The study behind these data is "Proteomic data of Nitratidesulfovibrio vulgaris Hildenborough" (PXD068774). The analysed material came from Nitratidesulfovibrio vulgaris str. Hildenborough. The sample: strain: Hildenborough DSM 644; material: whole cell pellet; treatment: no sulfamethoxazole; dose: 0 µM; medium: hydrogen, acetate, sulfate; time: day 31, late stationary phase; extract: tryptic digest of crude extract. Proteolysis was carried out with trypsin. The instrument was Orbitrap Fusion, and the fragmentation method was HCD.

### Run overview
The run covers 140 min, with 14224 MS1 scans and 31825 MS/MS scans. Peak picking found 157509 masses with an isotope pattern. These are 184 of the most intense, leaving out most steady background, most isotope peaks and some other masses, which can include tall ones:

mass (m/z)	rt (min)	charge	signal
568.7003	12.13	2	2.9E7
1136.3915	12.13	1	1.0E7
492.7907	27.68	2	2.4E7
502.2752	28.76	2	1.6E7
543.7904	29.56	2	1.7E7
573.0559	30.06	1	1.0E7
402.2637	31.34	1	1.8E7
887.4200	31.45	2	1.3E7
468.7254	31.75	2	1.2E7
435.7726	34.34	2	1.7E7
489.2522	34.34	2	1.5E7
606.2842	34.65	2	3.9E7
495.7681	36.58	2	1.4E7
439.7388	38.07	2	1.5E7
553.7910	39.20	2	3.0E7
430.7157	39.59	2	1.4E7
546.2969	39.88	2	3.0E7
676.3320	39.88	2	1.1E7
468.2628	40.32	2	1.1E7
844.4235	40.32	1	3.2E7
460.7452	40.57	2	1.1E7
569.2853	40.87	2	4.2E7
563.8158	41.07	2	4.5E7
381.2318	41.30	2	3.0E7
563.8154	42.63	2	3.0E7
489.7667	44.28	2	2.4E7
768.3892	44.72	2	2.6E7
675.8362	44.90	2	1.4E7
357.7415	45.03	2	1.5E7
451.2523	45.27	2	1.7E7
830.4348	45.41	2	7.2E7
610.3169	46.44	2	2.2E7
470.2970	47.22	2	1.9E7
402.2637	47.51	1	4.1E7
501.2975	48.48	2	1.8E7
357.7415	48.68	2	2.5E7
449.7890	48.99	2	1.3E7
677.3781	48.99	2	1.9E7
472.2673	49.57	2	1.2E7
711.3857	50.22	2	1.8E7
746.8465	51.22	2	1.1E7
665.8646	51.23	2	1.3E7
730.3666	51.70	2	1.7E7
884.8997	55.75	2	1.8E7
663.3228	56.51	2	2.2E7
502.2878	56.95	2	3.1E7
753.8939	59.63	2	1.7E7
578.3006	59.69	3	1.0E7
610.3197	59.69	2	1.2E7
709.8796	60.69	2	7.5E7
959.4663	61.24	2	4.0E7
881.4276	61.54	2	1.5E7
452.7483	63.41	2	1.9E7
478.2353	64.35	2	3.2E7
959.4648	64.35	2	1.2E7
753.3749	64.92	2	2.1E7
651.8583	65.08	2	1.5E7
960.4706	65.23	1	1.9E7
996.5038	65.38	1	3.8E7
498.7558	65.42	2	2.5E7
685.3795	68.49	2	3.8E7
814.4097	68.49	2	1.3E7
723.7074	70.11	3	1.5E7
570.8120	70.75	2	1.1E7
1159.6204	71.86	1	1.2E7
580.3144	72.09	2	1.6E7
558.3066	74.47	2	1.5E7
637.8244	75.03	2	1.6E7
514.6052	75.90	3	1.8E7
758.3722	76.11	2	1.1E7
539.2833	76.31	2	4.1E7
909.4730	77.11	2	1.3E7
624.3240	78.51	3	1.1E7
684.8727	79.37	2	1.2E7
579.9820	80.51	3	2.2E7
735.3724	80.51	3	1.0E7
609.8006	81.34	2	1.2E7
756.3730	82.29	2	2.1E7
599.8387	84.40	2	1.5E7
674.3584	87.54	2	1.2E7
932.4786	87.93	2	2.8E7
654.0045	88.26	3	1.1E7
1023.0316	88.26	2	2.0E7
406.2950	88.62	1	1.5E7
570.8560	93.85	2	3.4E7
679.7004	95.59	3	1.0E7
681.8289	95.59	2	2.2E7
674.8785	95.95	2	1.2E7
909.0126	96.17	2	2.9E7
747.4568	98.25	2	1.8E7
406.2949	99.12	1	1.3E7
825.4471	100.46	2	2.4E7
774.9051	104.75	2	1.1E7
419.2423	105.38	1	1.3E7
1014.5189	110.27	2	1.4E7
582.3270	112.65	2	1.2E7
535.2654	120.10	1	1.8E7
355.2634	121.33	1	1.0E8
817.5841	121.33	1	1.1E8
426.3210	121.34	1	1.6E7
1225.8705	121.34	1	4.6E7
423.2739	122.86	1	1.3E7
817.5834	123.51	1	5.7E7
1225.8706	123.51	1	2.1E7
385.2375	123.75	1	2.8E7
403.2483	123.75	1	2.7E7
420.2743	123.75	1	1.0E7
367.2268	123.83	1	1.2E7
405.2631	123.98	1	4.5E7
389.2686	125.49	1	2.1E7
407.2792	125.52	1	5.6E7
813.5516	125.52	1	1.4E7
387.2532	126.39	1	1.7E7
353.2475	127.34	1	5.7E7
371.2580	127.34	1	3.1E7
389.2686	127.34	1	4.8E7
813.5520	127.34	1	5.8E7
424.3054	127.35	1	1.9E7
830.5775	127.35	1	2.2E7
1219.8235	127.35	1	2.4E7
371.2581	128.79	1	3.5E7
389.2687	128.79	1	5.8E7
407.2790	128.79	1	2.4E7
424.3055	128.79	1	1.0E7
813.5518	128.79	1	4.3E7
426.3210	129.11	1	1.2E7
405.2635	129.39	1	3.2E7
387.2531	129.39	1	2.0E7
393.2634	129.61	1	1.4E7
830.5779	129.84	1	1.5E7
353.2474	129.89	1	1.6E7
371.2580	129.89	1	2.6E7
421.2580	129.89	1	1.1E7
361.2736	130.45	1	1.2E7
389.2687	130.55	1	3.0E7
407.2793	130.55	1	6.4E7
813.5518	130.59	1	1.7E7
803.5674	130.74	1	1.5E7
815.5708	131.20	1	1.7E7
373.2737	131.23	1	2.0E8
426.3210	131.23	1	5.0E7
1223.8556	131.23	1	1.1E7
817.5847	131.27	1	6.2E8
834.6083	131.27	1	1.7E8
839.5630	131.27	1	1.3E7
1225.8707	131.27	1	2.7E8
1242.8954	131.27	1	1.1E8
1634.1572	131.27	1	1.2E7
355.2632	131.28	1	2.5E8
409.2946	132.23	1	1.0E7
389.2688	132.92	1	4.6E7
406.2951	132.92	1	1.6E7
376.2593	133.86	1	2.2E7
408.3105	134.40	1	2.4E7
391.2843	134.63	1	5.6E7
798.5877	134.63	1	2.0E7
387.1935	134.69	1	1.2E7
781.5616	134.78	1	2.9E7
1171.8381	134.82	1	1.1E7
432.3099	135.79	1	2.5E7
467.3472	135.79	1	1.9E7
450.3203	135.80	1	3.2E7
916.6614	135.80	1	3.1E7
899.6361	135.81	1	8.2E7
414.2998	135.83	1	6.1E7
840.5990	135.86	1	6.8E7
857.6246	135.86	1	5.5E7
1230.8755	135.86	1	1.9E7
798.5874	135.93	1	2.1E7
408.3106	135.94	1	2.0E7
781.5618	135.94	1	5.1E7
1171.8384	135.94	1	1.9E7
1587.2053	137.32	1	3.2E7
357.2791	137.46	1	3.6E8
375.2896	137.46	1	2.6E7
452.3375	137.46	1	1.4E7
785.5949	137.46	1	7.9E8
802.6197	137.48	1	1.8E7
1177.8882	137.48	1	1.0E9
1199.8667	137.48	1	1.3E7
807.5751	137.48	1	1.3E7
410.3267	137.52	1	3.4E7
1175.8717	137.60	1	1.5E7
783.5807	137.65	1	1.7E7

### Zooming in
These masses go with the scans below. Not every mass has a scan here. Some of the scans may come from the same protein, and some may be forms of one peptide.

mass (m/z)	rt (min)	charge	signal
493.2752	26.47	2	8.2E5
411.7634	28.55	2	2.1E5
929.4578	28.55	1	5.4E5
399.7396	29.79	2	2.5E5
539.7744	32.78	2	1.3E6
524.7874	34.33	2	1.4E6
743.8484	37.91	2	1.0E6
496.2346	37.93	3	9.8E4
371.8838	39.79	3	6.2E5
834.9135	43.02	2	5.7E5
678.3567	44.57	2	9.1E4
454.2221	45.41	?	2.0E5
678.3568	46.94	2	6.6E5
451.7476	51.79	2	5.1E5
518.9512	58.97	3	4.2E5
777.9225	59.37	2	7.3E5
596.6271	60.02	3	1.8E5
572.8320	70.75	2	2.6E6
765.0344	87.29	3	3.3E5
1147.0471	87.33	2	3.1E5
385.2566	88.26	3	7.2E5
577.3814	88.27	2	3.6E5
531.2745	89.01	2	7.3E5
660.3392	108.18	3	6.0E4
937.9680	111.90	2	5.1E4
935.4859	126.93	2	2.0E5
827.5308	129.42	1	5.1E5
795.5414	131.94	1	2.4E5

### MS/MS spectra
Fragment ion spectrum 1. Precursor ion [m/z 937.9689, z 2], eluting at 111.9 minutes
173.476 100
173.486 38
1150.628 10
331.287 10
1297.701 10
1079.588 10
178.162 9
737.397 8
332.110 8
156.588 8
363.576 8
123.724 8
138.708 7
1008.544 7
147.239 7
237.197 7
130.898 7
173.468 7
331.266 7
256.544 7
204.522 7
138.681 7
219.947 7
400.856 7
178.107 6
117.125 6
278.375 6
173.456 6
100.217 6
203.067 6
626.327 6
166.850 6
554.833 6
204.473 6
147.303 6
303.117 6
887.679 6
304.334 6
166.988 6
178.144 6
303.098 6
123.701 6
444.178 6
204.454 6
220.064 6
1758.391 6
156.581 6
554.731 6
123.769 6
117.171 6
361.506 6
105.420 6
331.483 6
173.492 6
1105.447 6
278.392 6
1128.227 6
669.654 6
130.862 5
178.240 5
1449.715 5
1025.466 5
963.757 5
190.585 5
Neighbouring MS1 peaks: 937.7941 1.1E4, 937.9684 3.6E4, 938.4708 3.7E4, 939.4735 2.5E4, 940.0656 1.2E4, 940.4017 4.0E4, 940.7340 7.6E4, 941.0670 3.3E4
Marked peaks: 1150.628 (y12), 1297.701 (y13), 1079.588 (y11), 737.397 (y7), 332.110 (b3), 1008.544 (y10), 203.067 (b2), 1025.466 (b10)
Candidate: SDEVFFAATGISGGTFLR
Chance of being right: 0.90

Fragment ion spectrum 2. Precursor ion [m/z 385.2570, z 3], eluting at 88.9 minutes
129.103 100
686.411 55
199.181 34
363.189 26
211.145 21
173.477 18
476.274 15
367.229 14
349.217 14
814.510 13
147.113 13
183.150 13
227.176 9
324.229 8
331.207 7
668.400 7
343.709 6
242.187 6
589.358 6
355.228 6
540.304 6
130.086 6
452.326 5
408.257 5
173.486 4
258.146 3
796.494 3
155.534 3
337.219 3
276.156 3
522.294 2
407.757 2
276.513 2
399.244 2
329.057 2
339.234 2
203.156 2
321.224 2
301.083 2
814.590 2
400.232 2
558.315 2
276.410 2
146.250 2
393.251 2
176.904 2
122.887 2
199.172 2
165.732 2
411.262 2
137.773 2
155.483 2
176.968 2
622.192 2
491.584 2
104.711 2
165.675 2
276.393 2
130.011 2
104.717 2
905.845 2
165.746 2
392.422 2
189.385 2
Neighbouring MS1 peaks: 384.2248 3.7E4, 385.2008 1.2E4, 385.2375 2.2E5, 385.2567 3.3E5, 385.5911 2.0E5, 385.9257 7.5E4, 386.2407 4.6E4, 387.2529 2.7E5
Marked peaks: 129.103 (y1-H2O), 686.411 (y6), 199.181 (a2), 363.189 (y3), 211.145 (int PL), 476.274 (y4), 814.510 (y7), 147.113 (y1), 183.150 (int PL-CO), 227.176 (b2), 324.229 (int PLI), 668.400 (y6-H2O), 343.709 (y6++), 242.187 (int IK), 589.358 (y5), 540.304 (int PLISE), 130.086 (y1-NH3), 452.326 (int LIKP), 258.146 (y2-H2O), 796.494 (y7-H2O), 276.156 (y2), 407.757 (y7++), 399.244 (y7-NH3++), 411.262 (int PLIS)
Candidate: ILIKPLISEK
Chance of being right: 0.99

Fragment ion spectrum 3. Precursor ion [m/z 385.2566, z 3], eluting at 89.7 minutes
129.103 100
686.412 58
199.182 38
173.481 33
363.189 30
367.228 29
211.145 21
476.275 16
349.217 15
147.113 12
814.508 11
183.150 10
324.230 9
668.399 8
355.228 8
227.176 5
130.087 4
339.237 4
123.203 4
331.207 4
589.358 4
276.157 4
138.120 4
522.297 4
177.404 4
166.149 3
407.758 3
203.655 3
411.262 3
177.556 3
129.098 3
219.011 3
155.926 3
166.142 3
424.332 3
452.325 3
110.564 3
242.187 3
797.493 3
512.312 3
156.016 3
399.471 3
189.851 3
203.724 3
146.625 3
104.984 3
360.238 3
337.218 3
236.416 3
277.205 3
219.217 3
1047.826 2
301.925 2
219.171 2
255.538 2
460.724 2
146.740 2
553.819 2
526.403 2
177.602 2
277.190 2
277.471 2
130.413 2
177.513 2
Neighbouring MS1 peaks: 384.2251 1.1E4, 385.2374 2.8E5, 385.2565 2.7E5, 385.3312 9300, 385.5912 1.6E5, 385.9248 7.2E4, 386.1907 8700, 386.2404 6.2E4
Same precursor as scan 2. The peaks in common include scan 2's y1, y2, y3, y4, y5, y6, y7 and y7++.
Marked peaks: 129.103 (y1-H2O), 686.412 (y6), 199.182 (a2), 363.189 (y3), 476.275 (y4), 147.113 (y1), 814.508 (y7), 324.230 (int PLI), 668.399 (y6-H2O), 227.176 (b2), 130.087 (y1-NH3), 589.358 (y5), 276.157 (y2), 407.758 (y7++), 411.262 (int PLIS), 452.325 (int LIKP)
Candidate: ILIKPLISEK
Chance of being right: 0.99

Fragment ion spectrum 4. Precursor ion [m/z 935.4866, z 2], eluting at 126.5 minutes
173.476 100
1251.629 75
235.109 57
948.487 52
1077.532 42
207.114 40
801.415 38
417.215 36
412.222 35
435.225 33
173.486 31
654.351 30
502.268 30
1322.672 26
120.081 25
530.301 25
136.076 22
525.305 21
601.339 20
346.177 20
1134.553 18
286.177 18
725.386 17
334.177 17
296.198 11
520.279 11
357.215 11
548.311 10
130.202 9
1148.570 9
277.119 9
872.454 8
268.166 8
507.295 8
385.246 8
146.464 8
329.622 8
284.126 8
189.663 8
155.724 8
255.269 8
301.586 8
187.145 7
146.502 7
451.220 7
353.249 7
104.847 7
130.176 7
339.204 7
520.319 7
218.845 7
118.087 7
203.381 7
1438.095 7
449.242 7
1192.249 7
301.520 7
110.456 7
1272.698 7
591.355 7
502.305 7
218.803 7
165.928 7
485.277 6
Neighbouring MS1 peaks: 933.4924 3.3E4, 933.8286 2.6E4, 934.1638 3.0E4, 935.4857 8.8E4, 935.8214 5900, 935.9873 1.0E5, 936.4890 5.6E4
Marked peaks: 1251.629 (y11), 235.109 (b2), 207.114 (a2), 417.215 (b4-H2O), 412.222 (int PGEK), 435.225 (b4), 654.351 (int PGEKIE), 1322.672 (y12), 120.081 (immonium F), 530.301 (b5-H2O), 136.076 (immonium Y), 525.305 (int PGEKI), 601.339 (b6-H2O), 286.177 (int TLA), 334.177 (b3), 548.311 (b5), 268.166 (int TLA-H2O), 385.246 (int VTLA), 284.126 (int PGE), 451.220 (y4), 339.204 (int LAPG), 520.319 (a5), 118.087 (y1), 1272.698 (b12)
Candidate: AYVTLAPGEKIEFFEGV
Chance of being right: 0.99

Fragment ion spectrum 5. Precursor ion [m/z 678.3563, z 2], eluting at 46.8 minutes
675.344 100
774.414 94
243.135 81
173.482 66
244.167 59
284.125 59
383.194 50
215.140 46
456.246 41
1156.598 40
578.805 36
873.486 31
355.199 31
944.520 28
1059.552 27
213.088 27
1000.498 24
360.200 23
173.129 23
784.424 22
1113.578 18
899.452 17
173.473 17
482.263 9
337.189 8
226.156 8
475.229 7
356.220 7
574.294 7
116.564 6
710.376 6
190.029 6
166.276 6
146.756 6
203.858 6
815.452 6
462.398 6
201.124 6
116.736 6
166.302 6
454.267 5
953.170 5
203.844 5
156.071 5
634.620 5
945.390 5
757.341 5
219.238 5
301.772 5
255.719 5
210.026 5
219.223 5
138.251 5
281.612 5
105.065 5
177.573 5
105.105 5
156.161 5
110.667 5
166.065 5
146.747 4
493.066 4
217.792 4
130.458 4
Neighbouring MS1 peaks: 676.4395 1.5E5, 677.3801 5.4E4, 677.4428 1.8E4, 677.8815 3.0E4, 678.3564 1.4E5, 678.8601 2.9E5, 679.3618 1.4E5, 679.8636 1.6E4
Marked peaks: 243.135 (b2), 244.167 (y2), 215.140 (a2), 456.246 (y4), 355.199 (y7-H2O++), 1000.498 (y10), 784.424 (y8), 1113.578 (y11), 899.452 (y9), 226.156 (y2-H2O), 356.220 (b3), 710.376 (y7-NH3)
Candidate: IEITDGASIPDPK
Chance of being right: 0.99

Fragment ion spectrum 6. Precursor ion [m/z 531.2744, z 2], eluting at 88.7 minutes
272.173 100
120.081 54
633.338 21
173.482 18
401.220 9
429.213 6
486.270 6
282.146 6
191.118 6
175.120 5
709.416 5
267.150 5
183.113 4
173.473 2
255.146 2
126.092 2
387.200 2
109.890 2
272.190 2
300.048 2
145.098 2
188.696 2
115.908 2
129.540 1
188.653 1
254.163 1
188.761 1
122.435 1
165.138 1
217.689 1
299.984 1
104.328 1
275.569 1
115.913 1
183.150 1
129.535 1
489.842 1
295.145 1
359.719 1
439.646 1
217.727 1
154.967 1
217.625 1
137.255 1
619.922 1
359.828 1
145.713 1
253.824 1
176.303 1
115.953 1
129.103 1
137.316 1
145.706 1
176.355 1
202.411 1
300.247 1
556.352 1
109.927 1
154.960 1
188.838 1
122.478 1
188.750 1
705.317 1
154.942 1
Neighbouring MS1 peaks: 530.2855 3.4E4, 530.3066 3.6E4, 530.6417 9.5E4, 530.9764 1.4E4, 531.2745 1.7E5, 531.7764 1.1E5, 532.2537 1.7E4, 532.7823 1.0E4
Marked peaks: 272.173 (y2), 120.081 (immonium F), 633.338 (y5), 401.220 (a4), 429.213 (b4), 486.270 (y4), 282.146 (b3), 175.120 (y1), 267.150 (int FF-CO), 183.113 (a2), 255.146 (y2-NH3), 387.200 (y3), 254.163 (y2-H2O), 295.145 (int FF)
Candidate: (-17.03)-QVAFFVDPR
Chance of being right: 0.99

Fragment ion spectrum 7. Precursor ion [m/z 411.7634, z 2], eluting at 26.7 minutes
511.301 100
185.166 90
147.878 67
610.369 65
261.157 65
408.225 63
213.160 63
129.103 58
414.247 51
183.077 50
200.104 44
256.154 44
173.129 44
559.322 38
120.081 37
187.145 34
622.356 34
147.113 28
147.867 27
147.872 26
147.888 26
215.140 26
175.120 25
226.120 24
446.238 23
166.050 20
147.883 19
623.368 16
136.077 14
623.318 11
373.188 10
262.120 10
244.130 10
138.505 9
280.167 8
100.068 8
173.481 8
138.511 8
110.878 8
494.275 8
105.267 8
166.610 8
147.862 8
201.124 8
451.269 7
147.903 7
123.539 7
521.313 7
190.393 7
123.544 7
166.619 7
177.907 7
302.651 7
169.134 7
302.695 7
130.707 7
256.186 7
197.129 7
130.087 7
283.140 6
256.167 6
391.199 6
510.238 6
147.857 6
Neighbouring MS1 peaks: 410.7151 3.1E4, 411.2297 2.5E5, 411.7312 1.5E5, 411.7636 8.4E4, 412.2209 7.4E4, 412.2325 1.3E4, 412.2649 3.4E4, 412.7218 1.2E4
Marked peaks: 511.301 (y5), 185.166 (a2), 610.369 (y6), 213.160 (b2), 414.247 (y4), 256.154 (y5++), 175.120 (y1), 494.275 (y5-NH3)
Candidate: LVVPPAAR
Chance of being right: 0.90

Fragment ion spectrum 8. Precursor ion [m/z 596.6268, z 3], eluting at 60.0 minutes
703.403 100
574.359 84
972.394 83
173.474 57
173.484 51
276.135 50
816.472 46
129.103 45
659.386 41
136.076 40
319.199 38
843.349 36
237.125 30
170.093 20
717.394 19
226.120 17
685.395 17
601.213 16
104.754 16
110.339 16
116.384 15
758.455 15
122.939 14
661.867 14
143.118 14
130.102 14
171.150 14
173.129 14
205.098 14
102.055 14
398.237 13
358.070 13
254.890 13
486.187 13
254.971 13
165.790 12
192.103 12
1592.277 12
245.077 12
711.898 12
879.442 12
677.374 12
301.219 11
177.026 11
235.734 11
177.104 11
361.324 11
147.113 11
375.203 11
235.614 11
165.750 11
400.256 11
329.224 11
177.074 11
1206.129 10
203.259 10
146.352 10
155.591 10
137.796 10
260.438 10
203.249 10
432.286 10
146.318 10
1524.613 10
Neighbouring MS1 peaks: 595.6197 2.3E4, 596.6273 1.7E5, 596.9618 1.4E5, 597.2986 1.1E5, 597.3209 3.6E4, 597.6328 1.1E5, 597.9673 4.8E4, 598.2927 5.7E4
Marked peaks: 703.403 (y7), 574.359 (y6), 972.394 (b9), 816.472 (y8), 129.103 (y1-H2O), 319.199 (y3), 843.349 (b8), 226.120 (b2-NH3), 685.395 (y7-H2O), 601.213 (int PDTGDD), 102.055 (immonium E), 486.187 (int PDTGD), 147.113 (y1), 432.286 (y4)
Candidate: NKPDTGDDELEAALTAK
Chance of being right: 0.90

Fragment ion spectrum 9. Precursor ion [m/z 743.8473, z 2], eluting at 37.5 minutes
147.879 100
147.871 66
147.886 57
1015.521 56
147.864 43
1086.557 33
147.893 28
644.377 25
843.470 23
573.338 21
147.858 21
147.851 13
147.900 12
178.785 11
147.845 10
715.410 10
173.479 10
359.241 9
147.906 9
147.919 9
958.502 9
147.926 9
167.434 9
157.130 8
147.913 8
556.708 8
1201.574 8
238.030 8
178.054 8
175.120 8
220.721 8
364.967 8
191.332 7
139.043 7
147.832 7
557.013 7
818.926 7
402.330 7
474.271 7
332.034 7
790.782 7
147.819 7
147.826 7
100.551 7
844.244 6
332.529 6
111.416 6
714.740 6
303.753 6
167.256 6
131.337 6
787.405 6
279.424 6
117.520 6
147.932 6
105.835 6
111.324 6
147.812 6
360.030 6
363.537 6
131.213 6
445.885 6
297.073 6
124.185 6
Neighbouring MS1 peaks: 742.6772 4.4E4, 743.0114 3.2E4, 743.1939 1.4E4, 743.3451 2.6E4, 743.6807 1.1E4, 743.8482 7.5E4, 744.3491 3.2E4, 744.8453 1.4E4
Marked peaks: 1015.521 (y10), 1086.557 (y11), 644.377 (y6), 843.470 (y8), 573.338 (y5), 715.410 (y7), 359.241 (y3), 958.502 (y9), 1201.574 (y12), 175.120 (y1), 474.271 (y4)
Candidate: GNNDAGDQAAVDALR
Chance of being right: 0.99

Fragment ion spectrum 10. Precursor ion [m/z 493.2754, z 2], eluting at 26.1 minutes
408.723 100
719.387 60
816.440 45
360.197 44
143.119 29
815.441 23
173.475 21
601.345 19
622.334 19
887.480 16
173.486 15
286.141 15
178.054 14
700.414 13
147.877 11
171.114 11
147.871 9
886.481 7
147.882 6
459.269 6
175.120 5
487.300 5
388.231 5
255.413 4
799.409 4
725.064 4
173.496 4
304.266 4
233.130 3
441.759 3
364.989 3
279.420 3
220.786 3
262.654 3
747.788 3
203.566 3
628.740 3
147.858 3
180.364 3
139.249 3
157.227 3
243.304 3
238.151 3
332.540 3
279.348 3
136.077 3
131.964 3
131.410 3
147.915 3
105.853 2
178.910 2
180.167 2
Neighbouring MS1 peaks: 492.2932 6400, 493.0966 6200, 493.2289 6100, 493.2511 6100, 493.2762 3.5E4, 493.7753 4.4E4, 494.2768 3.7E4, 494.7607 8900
Marked peaks: 143.119 (a2), 815.441 (y7), 601.345 (y5), 286.141 (b3), 700.414 (y6), 171.114 (b2), 886.481 (y8), 175.120 (y1), 487.300 (y4), 388.231 (y3)
Candidate: VADVNVVNR
Chance of being right: 0.99
Probable second peptide in the scan: AVPPYVQGR (2+), giving 459.269 (y4), 622.334 (y5), 719.387 (y6), 816.440 (y7)

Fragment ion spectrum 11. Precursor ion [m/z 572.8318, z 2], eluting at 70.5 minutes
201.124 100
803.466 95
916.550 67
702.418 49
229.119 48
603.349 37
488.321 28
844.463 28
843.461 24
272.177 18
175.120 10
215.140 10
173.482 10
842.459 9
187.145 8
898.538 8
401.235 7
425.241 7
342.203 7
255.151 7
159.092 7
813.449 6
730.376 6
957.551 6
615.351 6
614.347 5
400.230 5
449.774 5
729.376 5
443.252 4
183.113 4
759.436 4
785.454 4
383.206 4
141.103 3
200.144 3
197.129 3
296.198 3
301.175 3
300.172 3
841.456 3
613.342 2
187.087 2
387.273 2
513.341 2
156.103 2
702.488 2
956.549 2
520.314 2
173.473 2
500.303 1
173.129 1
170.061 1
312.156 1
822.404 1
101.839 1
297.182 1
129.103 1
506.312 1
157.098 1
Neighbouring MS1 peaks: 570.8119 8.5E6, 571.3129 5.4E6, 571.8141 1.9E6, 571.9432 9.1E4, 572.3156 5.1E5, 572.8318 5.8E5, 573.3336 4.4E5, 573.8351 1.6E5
Marked peaks: 201.124 (a2), 803.466 (y7), 916.550 (y8), 702.418 (y6), 229.119 (b2), 603.349 (y5), 488.321 (y4), 175.120 (y1), 215.140 (int LT), 187.145 (int LT-CO), 898.538 (y8-H2O), 425.241 (b4-H2O), 342.203 (b3), 449.774 (y8-H2O++), 443.252 (b4), 785.454 (y7-H2O), 197.129 (int LT-H2O), 387.273 (y3), 506.312 (y9-H2O++)
Candidate: DILTVDTLVR
Chance of being right: 0.99

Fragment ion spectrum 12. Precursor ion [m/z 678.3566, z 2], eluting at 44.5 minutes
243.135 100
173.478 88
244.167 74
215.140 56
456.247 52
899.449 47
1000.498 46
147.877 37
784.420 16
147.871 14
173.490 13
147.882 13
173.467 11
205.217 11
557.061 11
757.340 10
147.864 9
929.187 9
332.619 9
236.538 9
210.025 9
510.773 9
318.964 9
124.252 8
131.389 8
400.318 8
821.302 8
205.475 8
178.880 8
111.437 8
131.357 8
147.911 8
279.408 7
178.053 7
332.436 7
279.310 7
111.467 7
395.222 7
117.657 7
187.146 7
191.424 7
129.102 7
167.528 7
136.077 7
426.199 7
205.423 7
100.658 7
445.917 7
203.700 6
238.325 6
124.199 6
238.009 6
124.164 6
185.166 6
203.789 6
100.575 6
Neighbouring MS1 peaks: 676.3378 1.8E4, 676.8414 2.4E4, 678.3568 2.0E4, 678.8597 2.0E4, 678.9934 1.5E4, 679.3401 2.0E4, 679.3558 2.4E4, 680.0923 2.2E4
Same precursor as scan 5, but 2 min earlier. Shared peaks include that scan's b2, y2, y4, y8, y9 and y10.
Marked peaks: 243.135 (b2), 244.167 (y2), 215.140 (a2), 456.247 (y4), 899.449 (y9), 1000.498 (y10), 784.420 (y8), 129.102 (y1-H2O)
Candidate: IEITDGASIPDPK
Chance of being right: 0.99

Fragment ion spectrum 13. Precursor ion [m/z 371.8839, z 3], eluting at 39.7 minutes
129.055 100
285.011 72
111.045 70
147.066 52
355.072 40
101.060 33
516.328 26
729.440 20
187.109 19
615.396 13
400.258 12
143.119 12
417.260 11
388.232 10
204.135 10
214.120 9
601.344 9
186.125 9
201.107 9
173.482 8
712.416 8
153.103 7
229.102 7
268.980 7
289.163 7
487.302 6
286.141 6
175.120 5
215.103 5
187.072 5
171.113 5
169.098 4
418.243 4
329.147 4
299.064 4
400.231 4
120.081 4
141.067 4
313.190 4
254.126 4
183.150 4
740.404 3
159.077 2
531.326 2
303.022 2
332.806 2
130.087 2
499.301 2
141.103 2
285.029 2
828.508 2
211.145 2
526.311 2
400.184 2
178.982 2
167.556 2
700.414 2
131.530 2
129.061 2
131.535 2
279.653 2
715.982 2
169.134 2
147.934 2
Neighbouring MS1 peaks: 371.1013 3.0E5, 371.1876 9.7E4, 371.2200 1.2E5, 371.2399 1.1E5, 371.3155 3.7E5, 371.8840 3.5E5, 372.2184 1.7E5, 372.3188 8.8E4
Relative to scan 10, this peptide measures about 128.09 Da heavier. Recurring here: scan 10's b2 and b3. Moved by the same mass: that scan's y3 to 516.328 (y4 here), y4 to 615.396 (y5 here), y5 to 729.440 (y6 here), y6 to 828.508 (y7 here).
Marked peaks: 516.328 (y4), 729.440 (y6), 615.396 (y5), 143.119 (a2), 417.260 (y3), 712.416 (y6-NH3), 153.103 (b2-H2O), 286.141 (b3), 171.113 (b2), 400.231 (y3-NH3), 130.087 (y1-NH3), 499.301 (y4-NH3), 828.508 (y7)
Candidate: VADVNVVNRK
Chance of being right: 0.99

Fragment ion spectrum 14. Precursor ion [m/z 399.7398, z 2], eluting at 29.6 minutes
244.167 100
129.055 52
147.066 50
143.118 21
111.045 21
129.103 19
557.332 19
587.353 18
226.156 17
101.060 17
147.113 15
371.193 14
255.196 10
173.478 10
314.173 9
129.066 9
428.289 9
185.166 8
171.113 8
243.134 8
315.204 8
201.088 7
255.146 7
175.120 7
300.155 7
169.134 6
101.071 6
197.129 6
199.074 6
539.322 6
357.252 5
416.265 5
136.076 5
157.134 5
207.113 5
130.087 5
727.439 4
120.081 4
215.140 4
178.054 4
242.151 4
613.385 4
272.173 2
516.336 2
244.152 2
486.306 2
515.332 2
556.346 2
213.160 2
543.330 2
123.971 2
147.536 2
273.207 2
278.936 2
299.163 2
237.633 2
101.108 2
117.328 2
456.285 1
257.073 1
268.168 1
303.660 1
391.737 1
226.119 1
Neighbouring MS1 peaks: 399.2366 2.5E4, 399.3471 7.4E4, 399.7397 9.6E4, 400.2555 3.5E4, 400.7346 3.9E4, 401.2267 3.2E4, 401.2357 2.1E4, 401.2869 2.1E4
Marked peaks: 244.167 (y2), 129.103 (y1-H2O), 557.332 (y5), 226.156 (y2-H2O), 147.113 (y1), 371.193 (b4), 314.173 (int IEA), 129.066 (b2), 428.289 (y4), 300.155 (int GIE), 101.071 (a2), 539.322 (y5-H2O), 357.252 (y3), 130.087 (y1-NH3), 727.439 (y7), 242.151 (b3), 101.108 (immonium K)
Candidate: AGIEAIPK
Chance of being right: 0.99

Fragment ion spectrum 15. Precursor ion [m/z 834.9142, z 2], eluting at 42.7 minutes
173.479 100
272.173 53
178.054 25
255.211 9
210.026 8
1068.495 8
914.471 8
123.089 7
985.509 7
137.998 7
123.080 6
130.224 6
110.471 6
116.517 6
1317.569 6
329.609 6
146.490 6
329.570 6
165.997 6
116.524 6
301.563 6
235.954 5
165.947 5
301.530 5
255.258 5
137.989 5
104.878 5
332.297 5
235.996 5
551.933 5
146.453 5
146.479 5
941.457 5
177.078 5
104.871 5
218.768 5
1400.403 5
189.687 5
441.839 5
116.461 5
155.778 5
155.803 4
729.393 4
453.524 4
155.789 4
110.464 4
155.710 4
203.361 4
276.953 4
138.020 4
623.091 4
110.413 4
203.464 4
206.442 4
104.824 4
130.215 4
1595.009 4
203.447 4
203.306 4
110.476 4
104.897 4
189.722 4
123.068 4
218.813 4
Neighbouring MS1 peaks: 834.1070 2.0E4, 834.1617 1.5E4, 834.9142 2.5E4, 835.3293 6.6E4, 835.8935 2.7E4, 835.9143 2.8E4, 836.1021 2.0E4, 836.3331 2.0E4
Marked peaks: 272.173 (y2), 914.471 (y10), 985.509 (y11), 729.393 (y7)
Candidate: ELSPAGEAGGAGTLADPR
Chance of being right: 0.60
Close rivals: another sequence or form (confidence 0.40)

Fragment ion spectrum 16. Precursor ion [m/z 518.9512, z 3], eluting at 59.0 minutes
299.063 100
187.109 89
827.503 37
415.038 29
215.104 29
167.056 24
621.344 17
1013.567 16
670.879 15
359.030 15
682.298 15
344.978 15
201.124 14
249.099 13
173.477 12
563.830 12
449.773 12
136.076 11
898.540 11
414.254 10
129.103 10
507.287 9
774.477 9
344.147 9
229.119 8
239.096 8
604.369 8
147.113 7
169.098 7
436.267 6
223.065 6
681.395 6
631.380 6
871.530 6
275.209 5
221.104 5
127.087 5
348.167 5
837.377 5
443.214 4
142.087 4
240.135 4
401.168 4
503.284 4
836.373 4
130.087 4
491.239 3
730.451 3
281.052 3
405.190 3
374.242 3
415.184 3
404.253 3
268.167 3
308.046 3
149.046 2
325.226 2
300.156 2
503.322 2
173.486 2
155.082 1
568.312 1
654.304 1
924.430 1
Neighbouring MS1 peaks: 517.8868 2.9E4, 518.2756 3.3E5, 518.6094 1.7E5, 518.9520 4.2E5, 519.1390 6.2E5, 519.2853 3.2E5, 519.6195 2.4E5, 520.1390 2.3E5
Marked peaks: 187.109 (a2), 827.503 (y7), 215.104 (b2), 621.344 (y11++), 1013.567 (y9), 670.879 (y12++), 201.124 (int DI-CO), 563.830 (y10++), 449.773 (y8++), 898.540 (y8), 414.254 (y7++), 129.103 (y1-H2O), 507.287 (y9++), 344.147 (int DID), 229.119 (int DI), 147.113 (y1), 169.098 (int AP), 681.395 (int PVKENL), 631.380 (y5), 443.214 (int VDID), 503.284 (y4), 130.087 (y1-NH3), 730.451 (y6), 374.242 (y3), 415.184 (int DIDA), 268.167 (int APV), 325.226 (int PVK), 300.156 (int IDA), 568.312 (int PVKEN)
Candidate: DVVDIDAPVKENLK
Chance of being right: 0.99

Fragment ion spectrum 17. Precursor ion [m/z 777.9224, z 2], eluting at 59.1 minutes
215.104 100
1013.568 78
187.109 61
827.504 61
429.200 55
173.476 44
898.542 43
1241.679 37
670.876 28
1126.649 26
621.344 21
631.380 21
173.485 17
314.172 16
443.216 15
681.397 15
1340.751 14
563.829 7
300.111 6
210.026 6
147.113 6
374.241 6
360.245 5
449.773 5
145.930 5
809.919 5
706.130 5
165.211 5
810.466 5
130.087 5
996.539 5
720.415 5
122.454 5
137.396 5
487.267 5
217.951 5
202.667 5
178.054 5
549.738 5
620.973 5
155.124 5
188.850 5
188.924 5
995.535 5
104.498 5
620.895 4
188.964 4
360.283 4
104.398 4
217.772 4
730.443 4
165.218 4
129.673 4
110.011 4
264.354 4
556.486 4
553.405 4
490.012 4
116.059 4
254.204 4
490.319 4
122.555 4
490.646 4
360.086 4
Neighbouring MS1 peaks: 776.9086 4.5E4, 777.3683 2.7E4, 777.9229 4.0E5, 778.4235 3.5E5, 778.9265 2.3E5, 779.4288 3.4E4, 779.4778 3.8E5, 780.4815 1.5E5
Same neutral mass as scan 16, in a different charge state and at about the same time. Shared peaks include that scan's y6, y7, y8, y8++, y9, y10++, y11++ and y12++.
Marked peaks: 215.104 (b2), 1013.568 (y9), 187.109 (a2), 827.504 (y7), 429.200 (b4), 898.542 (y8), 1241.679 (y11), 670.876 (y12++), 1126.649 (y10), 621.344 (y11++), 631.380 (y5), 314.172 (b3), 443.216 (int VDID), 681.397 (int PVKENL), 1340.751 (y12), 563.829 (y10++), 147.113 (y1), 374.241 (y3), 449.773 (y8++), 130.087 (y1-NH3), 996.539 (y9-NH3), 720.415 (y13++), 730.443 (y6)
Candidate: DVVDIDAPVKENLK
Chance of being right: 0.99

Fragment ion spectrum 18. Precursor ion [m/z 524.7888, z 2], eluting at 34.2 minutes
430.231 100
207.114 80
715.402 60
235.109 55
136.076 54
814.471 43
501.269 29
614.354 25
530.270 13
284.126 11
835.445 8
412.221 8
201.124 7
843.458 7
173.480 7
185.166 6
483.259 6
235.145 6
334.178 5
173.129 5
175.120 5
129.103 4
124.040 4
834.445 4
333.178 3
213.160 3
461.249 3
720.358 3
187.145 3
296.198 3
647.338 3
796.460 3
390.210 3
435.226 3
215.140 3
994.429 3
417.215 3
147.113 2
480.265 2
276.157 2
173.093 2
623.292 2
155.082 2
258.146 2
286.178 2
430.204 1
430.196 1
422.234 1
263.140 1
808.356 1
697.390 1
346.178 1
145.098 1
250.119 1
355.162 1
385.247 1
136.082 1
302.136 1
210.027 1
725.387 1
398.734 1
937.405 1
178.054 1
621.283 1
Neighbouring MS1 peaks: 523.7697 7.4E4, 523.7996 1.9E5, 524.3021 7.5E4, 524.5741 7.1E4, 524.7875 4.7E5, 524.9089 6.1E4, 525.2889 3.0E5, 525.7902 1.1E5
Compared with scan 4, this peptide measures about 821.40 Da lighter. The peaks in common include that scan's b2, b3 and b4. Moved by the same mass: that scan's y11 to 430.231 (y4 here), y12 to 501.269 (y5 here).
Marked peaks: 430.231 (y4), 207.114 (a2), 715.402 (y7), 235.109 (b2), 136.076 (immonium Y), 814.471 (y8), 501.269 (y5), 614.354 (y6), 284.126 (int PGE), 412.221 (y4-H2O), 201.124 (int VT), 483.259 (y5-H2O), 235.145 (int YV-CO), 334.178 (b3), 173.129 (int VT-CO), 129.103 (y1-H2O), 333.178 (y3), 187.145 (int TL-CO), 796.460 (y8-H2O), 435.226 (b4), 215.140 (int TL), 417.215 (b4-H2O), 147.113 (y1), 480.265 (y9-H2O++), 276.157 (y2), 155.082 (int PG), 258.146 (y2-H2O), 286.178 (int TLA), 263.140 (int YV), 697.390 (y7-H2O), 355.162 (int APGE), 385.247 (int VTLA), 398.734 (y8-H2O++)
Candidate: AYVTLAPGEK
Chance of being right: 0.99

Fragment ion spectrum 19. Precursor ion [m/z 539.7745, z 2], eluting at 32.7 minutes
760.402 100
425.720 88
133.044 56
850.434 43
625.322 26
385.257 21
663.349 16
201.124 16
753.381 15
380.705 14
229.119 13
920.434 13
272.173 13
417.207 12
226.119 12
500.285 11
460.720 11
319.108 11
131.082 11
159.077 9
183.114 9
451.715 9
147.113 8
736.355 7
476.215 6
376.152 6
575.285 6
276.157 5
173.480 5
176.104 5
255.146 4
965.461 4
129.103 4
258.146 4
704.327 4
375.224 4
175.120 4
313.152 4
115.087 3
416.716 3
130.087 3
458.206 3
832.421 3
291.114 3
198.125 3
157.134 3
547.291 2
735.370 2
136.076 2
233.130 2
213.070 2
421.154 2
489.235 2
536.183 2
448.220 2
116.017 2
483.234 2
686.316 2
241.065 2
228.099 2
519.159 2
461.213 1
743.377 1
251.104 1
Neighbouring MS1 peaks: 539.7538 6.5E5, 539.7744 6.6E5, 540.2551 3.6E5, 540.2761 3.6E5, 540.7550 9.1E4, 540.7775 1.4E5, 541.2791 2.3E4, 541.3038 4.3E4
Marked peaks: 425.720 (y7++), 850.434 (y7), 625.322 (y5), 201.124 (a2), 753.381 (y6), 229.119 (b2), 417.207 (y7-NH3++), 147.113 (y1), 736.355 (y6-NH3), 476.215 (int PQSY), 575.285 (int PQSYV), 276.157 (y2), 965.461 (y8), 129.103 (y1-H2O), 258.146 (y2-H2O), 704.327 (b6), 375.224 (y3), 313.152 (int PQS), 416.716 (y7-H2O++), 130.087 (y1-NH3), 832.421 (y7-H2O), 735.370 (y6-H2O), 136.076 (immonium Y), 483.234 (y8++), 686.316 (b6-H2O)
Candidate: LDPQSYVEK
Chance of being right: 0.99
Probable second peptide in the scan: SAC(+57.02)PYDIPR (2+), giving 159.077 (b2), 175.120 (y1), 272.173 (y2), 319.108 (b3), 385.257 (y3), 500.285 (y4), 663.349 (y5), 760.402 (y6), 920.434 (y7)

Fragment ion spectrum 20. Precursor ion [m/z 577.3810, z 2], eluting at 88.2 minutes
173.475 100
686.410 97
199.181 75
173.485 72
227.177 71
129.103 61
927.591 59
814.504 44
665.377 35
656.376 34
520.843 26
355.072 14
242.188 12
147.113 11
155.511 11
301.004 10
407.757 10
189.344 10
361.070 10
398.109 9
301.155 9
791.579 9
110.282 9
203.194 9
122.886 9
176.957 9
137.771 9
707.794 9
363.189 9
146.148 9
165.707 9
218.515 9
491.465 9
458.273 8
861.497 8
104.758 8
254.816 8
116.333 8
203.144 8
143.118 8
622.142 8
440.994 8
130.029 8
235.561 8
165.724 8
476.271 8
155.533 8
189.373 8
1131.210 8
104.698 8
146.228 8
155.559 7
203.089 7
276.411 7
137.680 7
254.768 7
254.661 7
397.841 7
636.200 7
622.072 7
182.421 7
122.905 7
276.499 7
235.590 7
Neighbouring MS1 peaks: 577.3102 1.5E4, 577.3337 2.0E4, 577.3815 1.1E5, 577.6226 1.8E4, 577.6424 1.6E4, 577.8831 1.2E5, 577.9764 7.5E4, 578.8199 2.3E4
The same neutral mass as scan 3, in a different charge state. Recurring here: scan 3's b2, y1, y3, y4, y6, y7 and y7++.
Marked peaks: 686.410 (y6), 199.181 (a2), 227.177 (b2), 129.103 (y1-H2O), 927.591 (y8), 814.504 (y7), 520.843 (y9++), 147.113 (y1), 407.757 (y7++), 791.579 (b7), 363.189 (y3), 476.271 (y4)
Candidate: ILIKPLISEK
Chance of being right: 0.99

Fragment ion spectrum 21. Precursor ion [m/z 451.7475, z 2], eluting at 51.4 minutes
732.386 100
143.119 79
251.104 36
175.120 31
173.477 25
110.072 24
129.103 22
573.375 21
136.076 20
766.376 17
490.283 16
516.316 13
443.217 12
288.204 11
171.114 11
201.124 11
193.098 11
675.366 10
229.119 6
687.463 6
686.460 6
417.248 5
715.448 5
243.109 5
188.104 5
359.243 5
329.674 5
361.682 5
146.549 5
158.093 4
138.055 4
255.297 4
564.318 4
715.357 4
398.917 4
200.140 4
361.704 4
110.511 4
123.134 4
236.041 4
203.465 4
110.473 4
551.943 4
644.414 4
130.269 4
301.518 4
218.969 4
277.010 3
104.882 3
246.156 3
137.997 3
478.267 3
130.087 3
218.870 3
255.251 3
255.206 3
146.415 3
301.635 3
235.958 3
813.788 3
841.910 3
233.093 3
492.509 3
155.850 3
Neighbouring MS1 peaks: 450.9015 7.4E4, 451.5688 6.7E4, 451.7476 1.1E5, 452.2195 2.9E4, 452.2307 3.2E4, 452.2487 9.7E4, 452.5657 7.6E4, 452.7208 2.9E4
Marked peaks: 732.386 (y7), 143.119 (a2), 175.120 (y1), 490.283 (y4), 171.114 (b2), 675.366 (y6), 243.109 (int GGQ), 359.243 (y3), 329.674 (y6-NH3++), 158.093 (y1-NH3), 715.357 (y7-NH3), 200.140 (a3), 246.156 (y2)
Candidate: GIGGQMLAR
Chance of being right: 0.99
Probable second peptide in the scan: DYVEEAKVELR (3+), giving 288.204 (y2), 417.248 (y3), 516.316 (y4), 644.414 (y5), 715.448 (y6)

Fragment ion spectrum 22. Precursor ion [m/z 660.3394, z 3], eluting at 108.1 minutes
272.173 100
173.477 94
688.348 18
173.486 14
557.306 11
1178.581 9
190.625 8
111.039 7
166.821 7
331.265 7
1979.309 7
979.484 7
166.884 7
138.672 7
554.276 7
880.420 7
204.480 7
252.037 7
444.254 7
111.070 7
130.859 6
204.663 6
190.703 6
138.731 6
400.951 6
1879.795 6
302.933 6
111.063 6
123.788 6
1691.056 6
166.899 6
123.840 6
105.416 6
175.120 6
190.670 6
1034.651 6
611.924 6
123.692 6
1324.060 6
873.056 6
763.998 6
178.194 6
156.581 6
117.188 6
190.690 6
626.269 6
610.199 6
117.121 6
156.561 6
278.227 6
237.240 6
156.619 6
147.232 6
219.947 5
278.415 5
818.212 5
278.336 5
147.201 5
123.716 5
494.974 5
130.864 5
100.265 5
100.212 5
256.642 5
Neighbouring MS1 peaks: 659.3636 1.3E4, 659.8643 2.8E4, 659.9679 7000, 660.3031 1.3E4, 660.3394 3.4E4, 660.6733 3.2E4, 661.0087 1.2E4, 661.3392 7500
Marked peaks: 272.173 (y2), 688.348 (y6), 557.306 (y5), 1178.581 (b12), 979.484 (b9), 554.276 (b11++), 880.420 (b8), 175.120 (y1)
Candidate: IQLHTDGDVAGALMAVDPR
Chance of being right: 0.90

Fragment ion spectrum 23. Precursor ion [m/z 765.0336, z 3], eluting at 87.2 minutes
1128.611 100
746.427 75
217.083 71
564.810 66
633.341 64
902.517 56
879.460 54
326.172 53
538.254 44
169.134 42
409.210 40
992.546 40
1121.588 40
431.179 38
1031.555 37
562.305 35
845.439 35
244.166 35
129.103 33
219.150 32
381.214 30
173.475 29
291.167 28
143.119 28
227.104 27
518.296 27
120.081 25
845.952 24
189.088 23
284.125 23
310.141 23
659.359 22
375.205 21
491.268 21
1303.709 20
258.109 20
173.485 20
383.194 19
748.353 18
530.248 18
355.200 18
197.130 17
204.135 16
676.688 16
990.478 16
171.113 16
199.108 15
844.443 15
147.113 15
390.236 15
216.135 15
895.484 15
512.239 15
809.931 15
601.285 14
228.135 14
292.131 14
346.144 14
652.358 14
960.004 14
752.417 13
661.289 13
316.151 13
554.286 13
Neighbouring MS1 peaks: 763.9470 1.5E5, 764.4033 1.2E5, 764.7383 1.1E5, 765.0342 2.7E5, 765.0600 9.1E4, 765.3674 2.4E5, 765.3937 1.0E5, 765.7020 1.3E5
Marked peaks: 1128.611 (y11), 746.427 (y7), 217.083 (b2), 564.810 (y11++), 633.341 (y6), 902.517 (y9), 431.179 (b4), 1031.555 (y10), 562.305 (y5), 129.103 (y1-H2O), 189.088 (a2), 284.125 (int PEG), 491.268 (y4), 383.194 (int PEGV), 530.248 (b5), 147.113 (y1), 512.239 (b5-H2O), 346.144 (int DVM), 661.289 (b6), 316.151 (b3)
Candidate: SEVDVMMGTGGTPEGVLAAC(+57.02)AIK
Chance of being right: 0.99

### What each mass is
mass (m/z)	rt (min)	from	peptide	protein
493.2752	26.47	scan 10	VADVNVVNR	rplW
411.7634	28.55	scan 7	LVVPPAAR	glpX
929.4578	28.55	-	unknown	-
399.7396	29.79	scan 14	AGIEAIPK	Putative glutamine transport system permease protein GlnP (Q72CP6)
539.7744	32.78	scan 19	LDPQSYVEK	glpX
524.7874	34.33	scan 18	AYVTLAPGEK	rplW
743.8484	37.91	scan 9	GNNDAGDQAAVDALR	glpX
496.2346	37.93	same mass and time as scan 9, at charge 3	GNNDAGDQAAVDALR	glpX
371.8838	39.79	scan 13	VADVNVVNRK	rplW
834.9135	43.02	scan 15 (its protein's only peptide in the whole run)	ELSPAGEAGGAGTLADPR (uncertain)	Conserved domain protein (Q729M4), if the peptide is right (rests on one peptide)
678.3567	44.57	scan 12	IEITDGASIPDPK	Putative glutamine transport system permease protein GlnP (Q72CP6)
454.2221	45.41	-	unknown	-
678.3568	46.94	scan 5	IEITDGASIPDPK	Putative glutamine transport system permease protein GlnP (Q72CP6)
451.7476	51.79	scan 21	GIGGQMLAR	glpX
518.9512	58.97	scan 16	DVVDIDAPVKENLK	glpX
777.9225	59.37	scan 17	DVVDIDAPVKENLK	glpX
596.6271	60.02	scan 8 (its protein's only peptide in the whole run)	NKPDTGDDELEAALTAK	AAA ATPase (Q72AH1) (rests on one peptide)
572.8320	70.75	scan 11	DILTVDTLVR	glpX
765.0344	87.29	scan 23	SEVDVMMGTGGTPEGVLAAC(+57.02)AIK	glpX
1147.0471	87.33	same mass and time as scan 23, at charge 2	SEVDVMMGTGGTPEGVLAAC(+57.02)AIK	glpX
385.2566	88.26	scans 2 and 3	ILIKPLISEK	rplW
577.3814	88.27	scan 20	ILIKPLISEK	rplW
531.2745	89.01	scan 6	(-17.03)-QVAFFVDPR	rplW
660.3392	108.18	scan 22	IQLHTDGDVAGALMAVDPR	glpX
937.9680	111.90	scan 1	SDEVFFAATGISGGTFLR	glpX
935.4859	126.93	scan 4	AYVTLAPGEKIEFFEGV	rplW
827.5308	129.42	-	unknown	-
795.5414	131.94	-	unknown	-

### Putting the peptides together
- Scans 1, 7, 9, 11, 16, 17, 19, 21, 22 and 23: 9 peptides of Fructose-1,6-bisphosphatase (glpX, Q72BU5). These scans cover residues 30-44, 127-148, 185-244 and 256-283 of its 327 residues.
- Scans 2, 3, 4, 6, 10, 13, 18 and 20: 6 peptides of Large ribosomal subunit protein uL23 (rplW, Q72CH8). These scans cover residues 6-15, 25-33, 51-60 and 80-96 of its 96 residues.
- Scans 5, 12 and 14: 2 peptides of Putative glutamine transport system permease protein GlnP (DVU_1237, Q72CP6). These scans cover residues 3-15 and 145-152 of its 256 residues.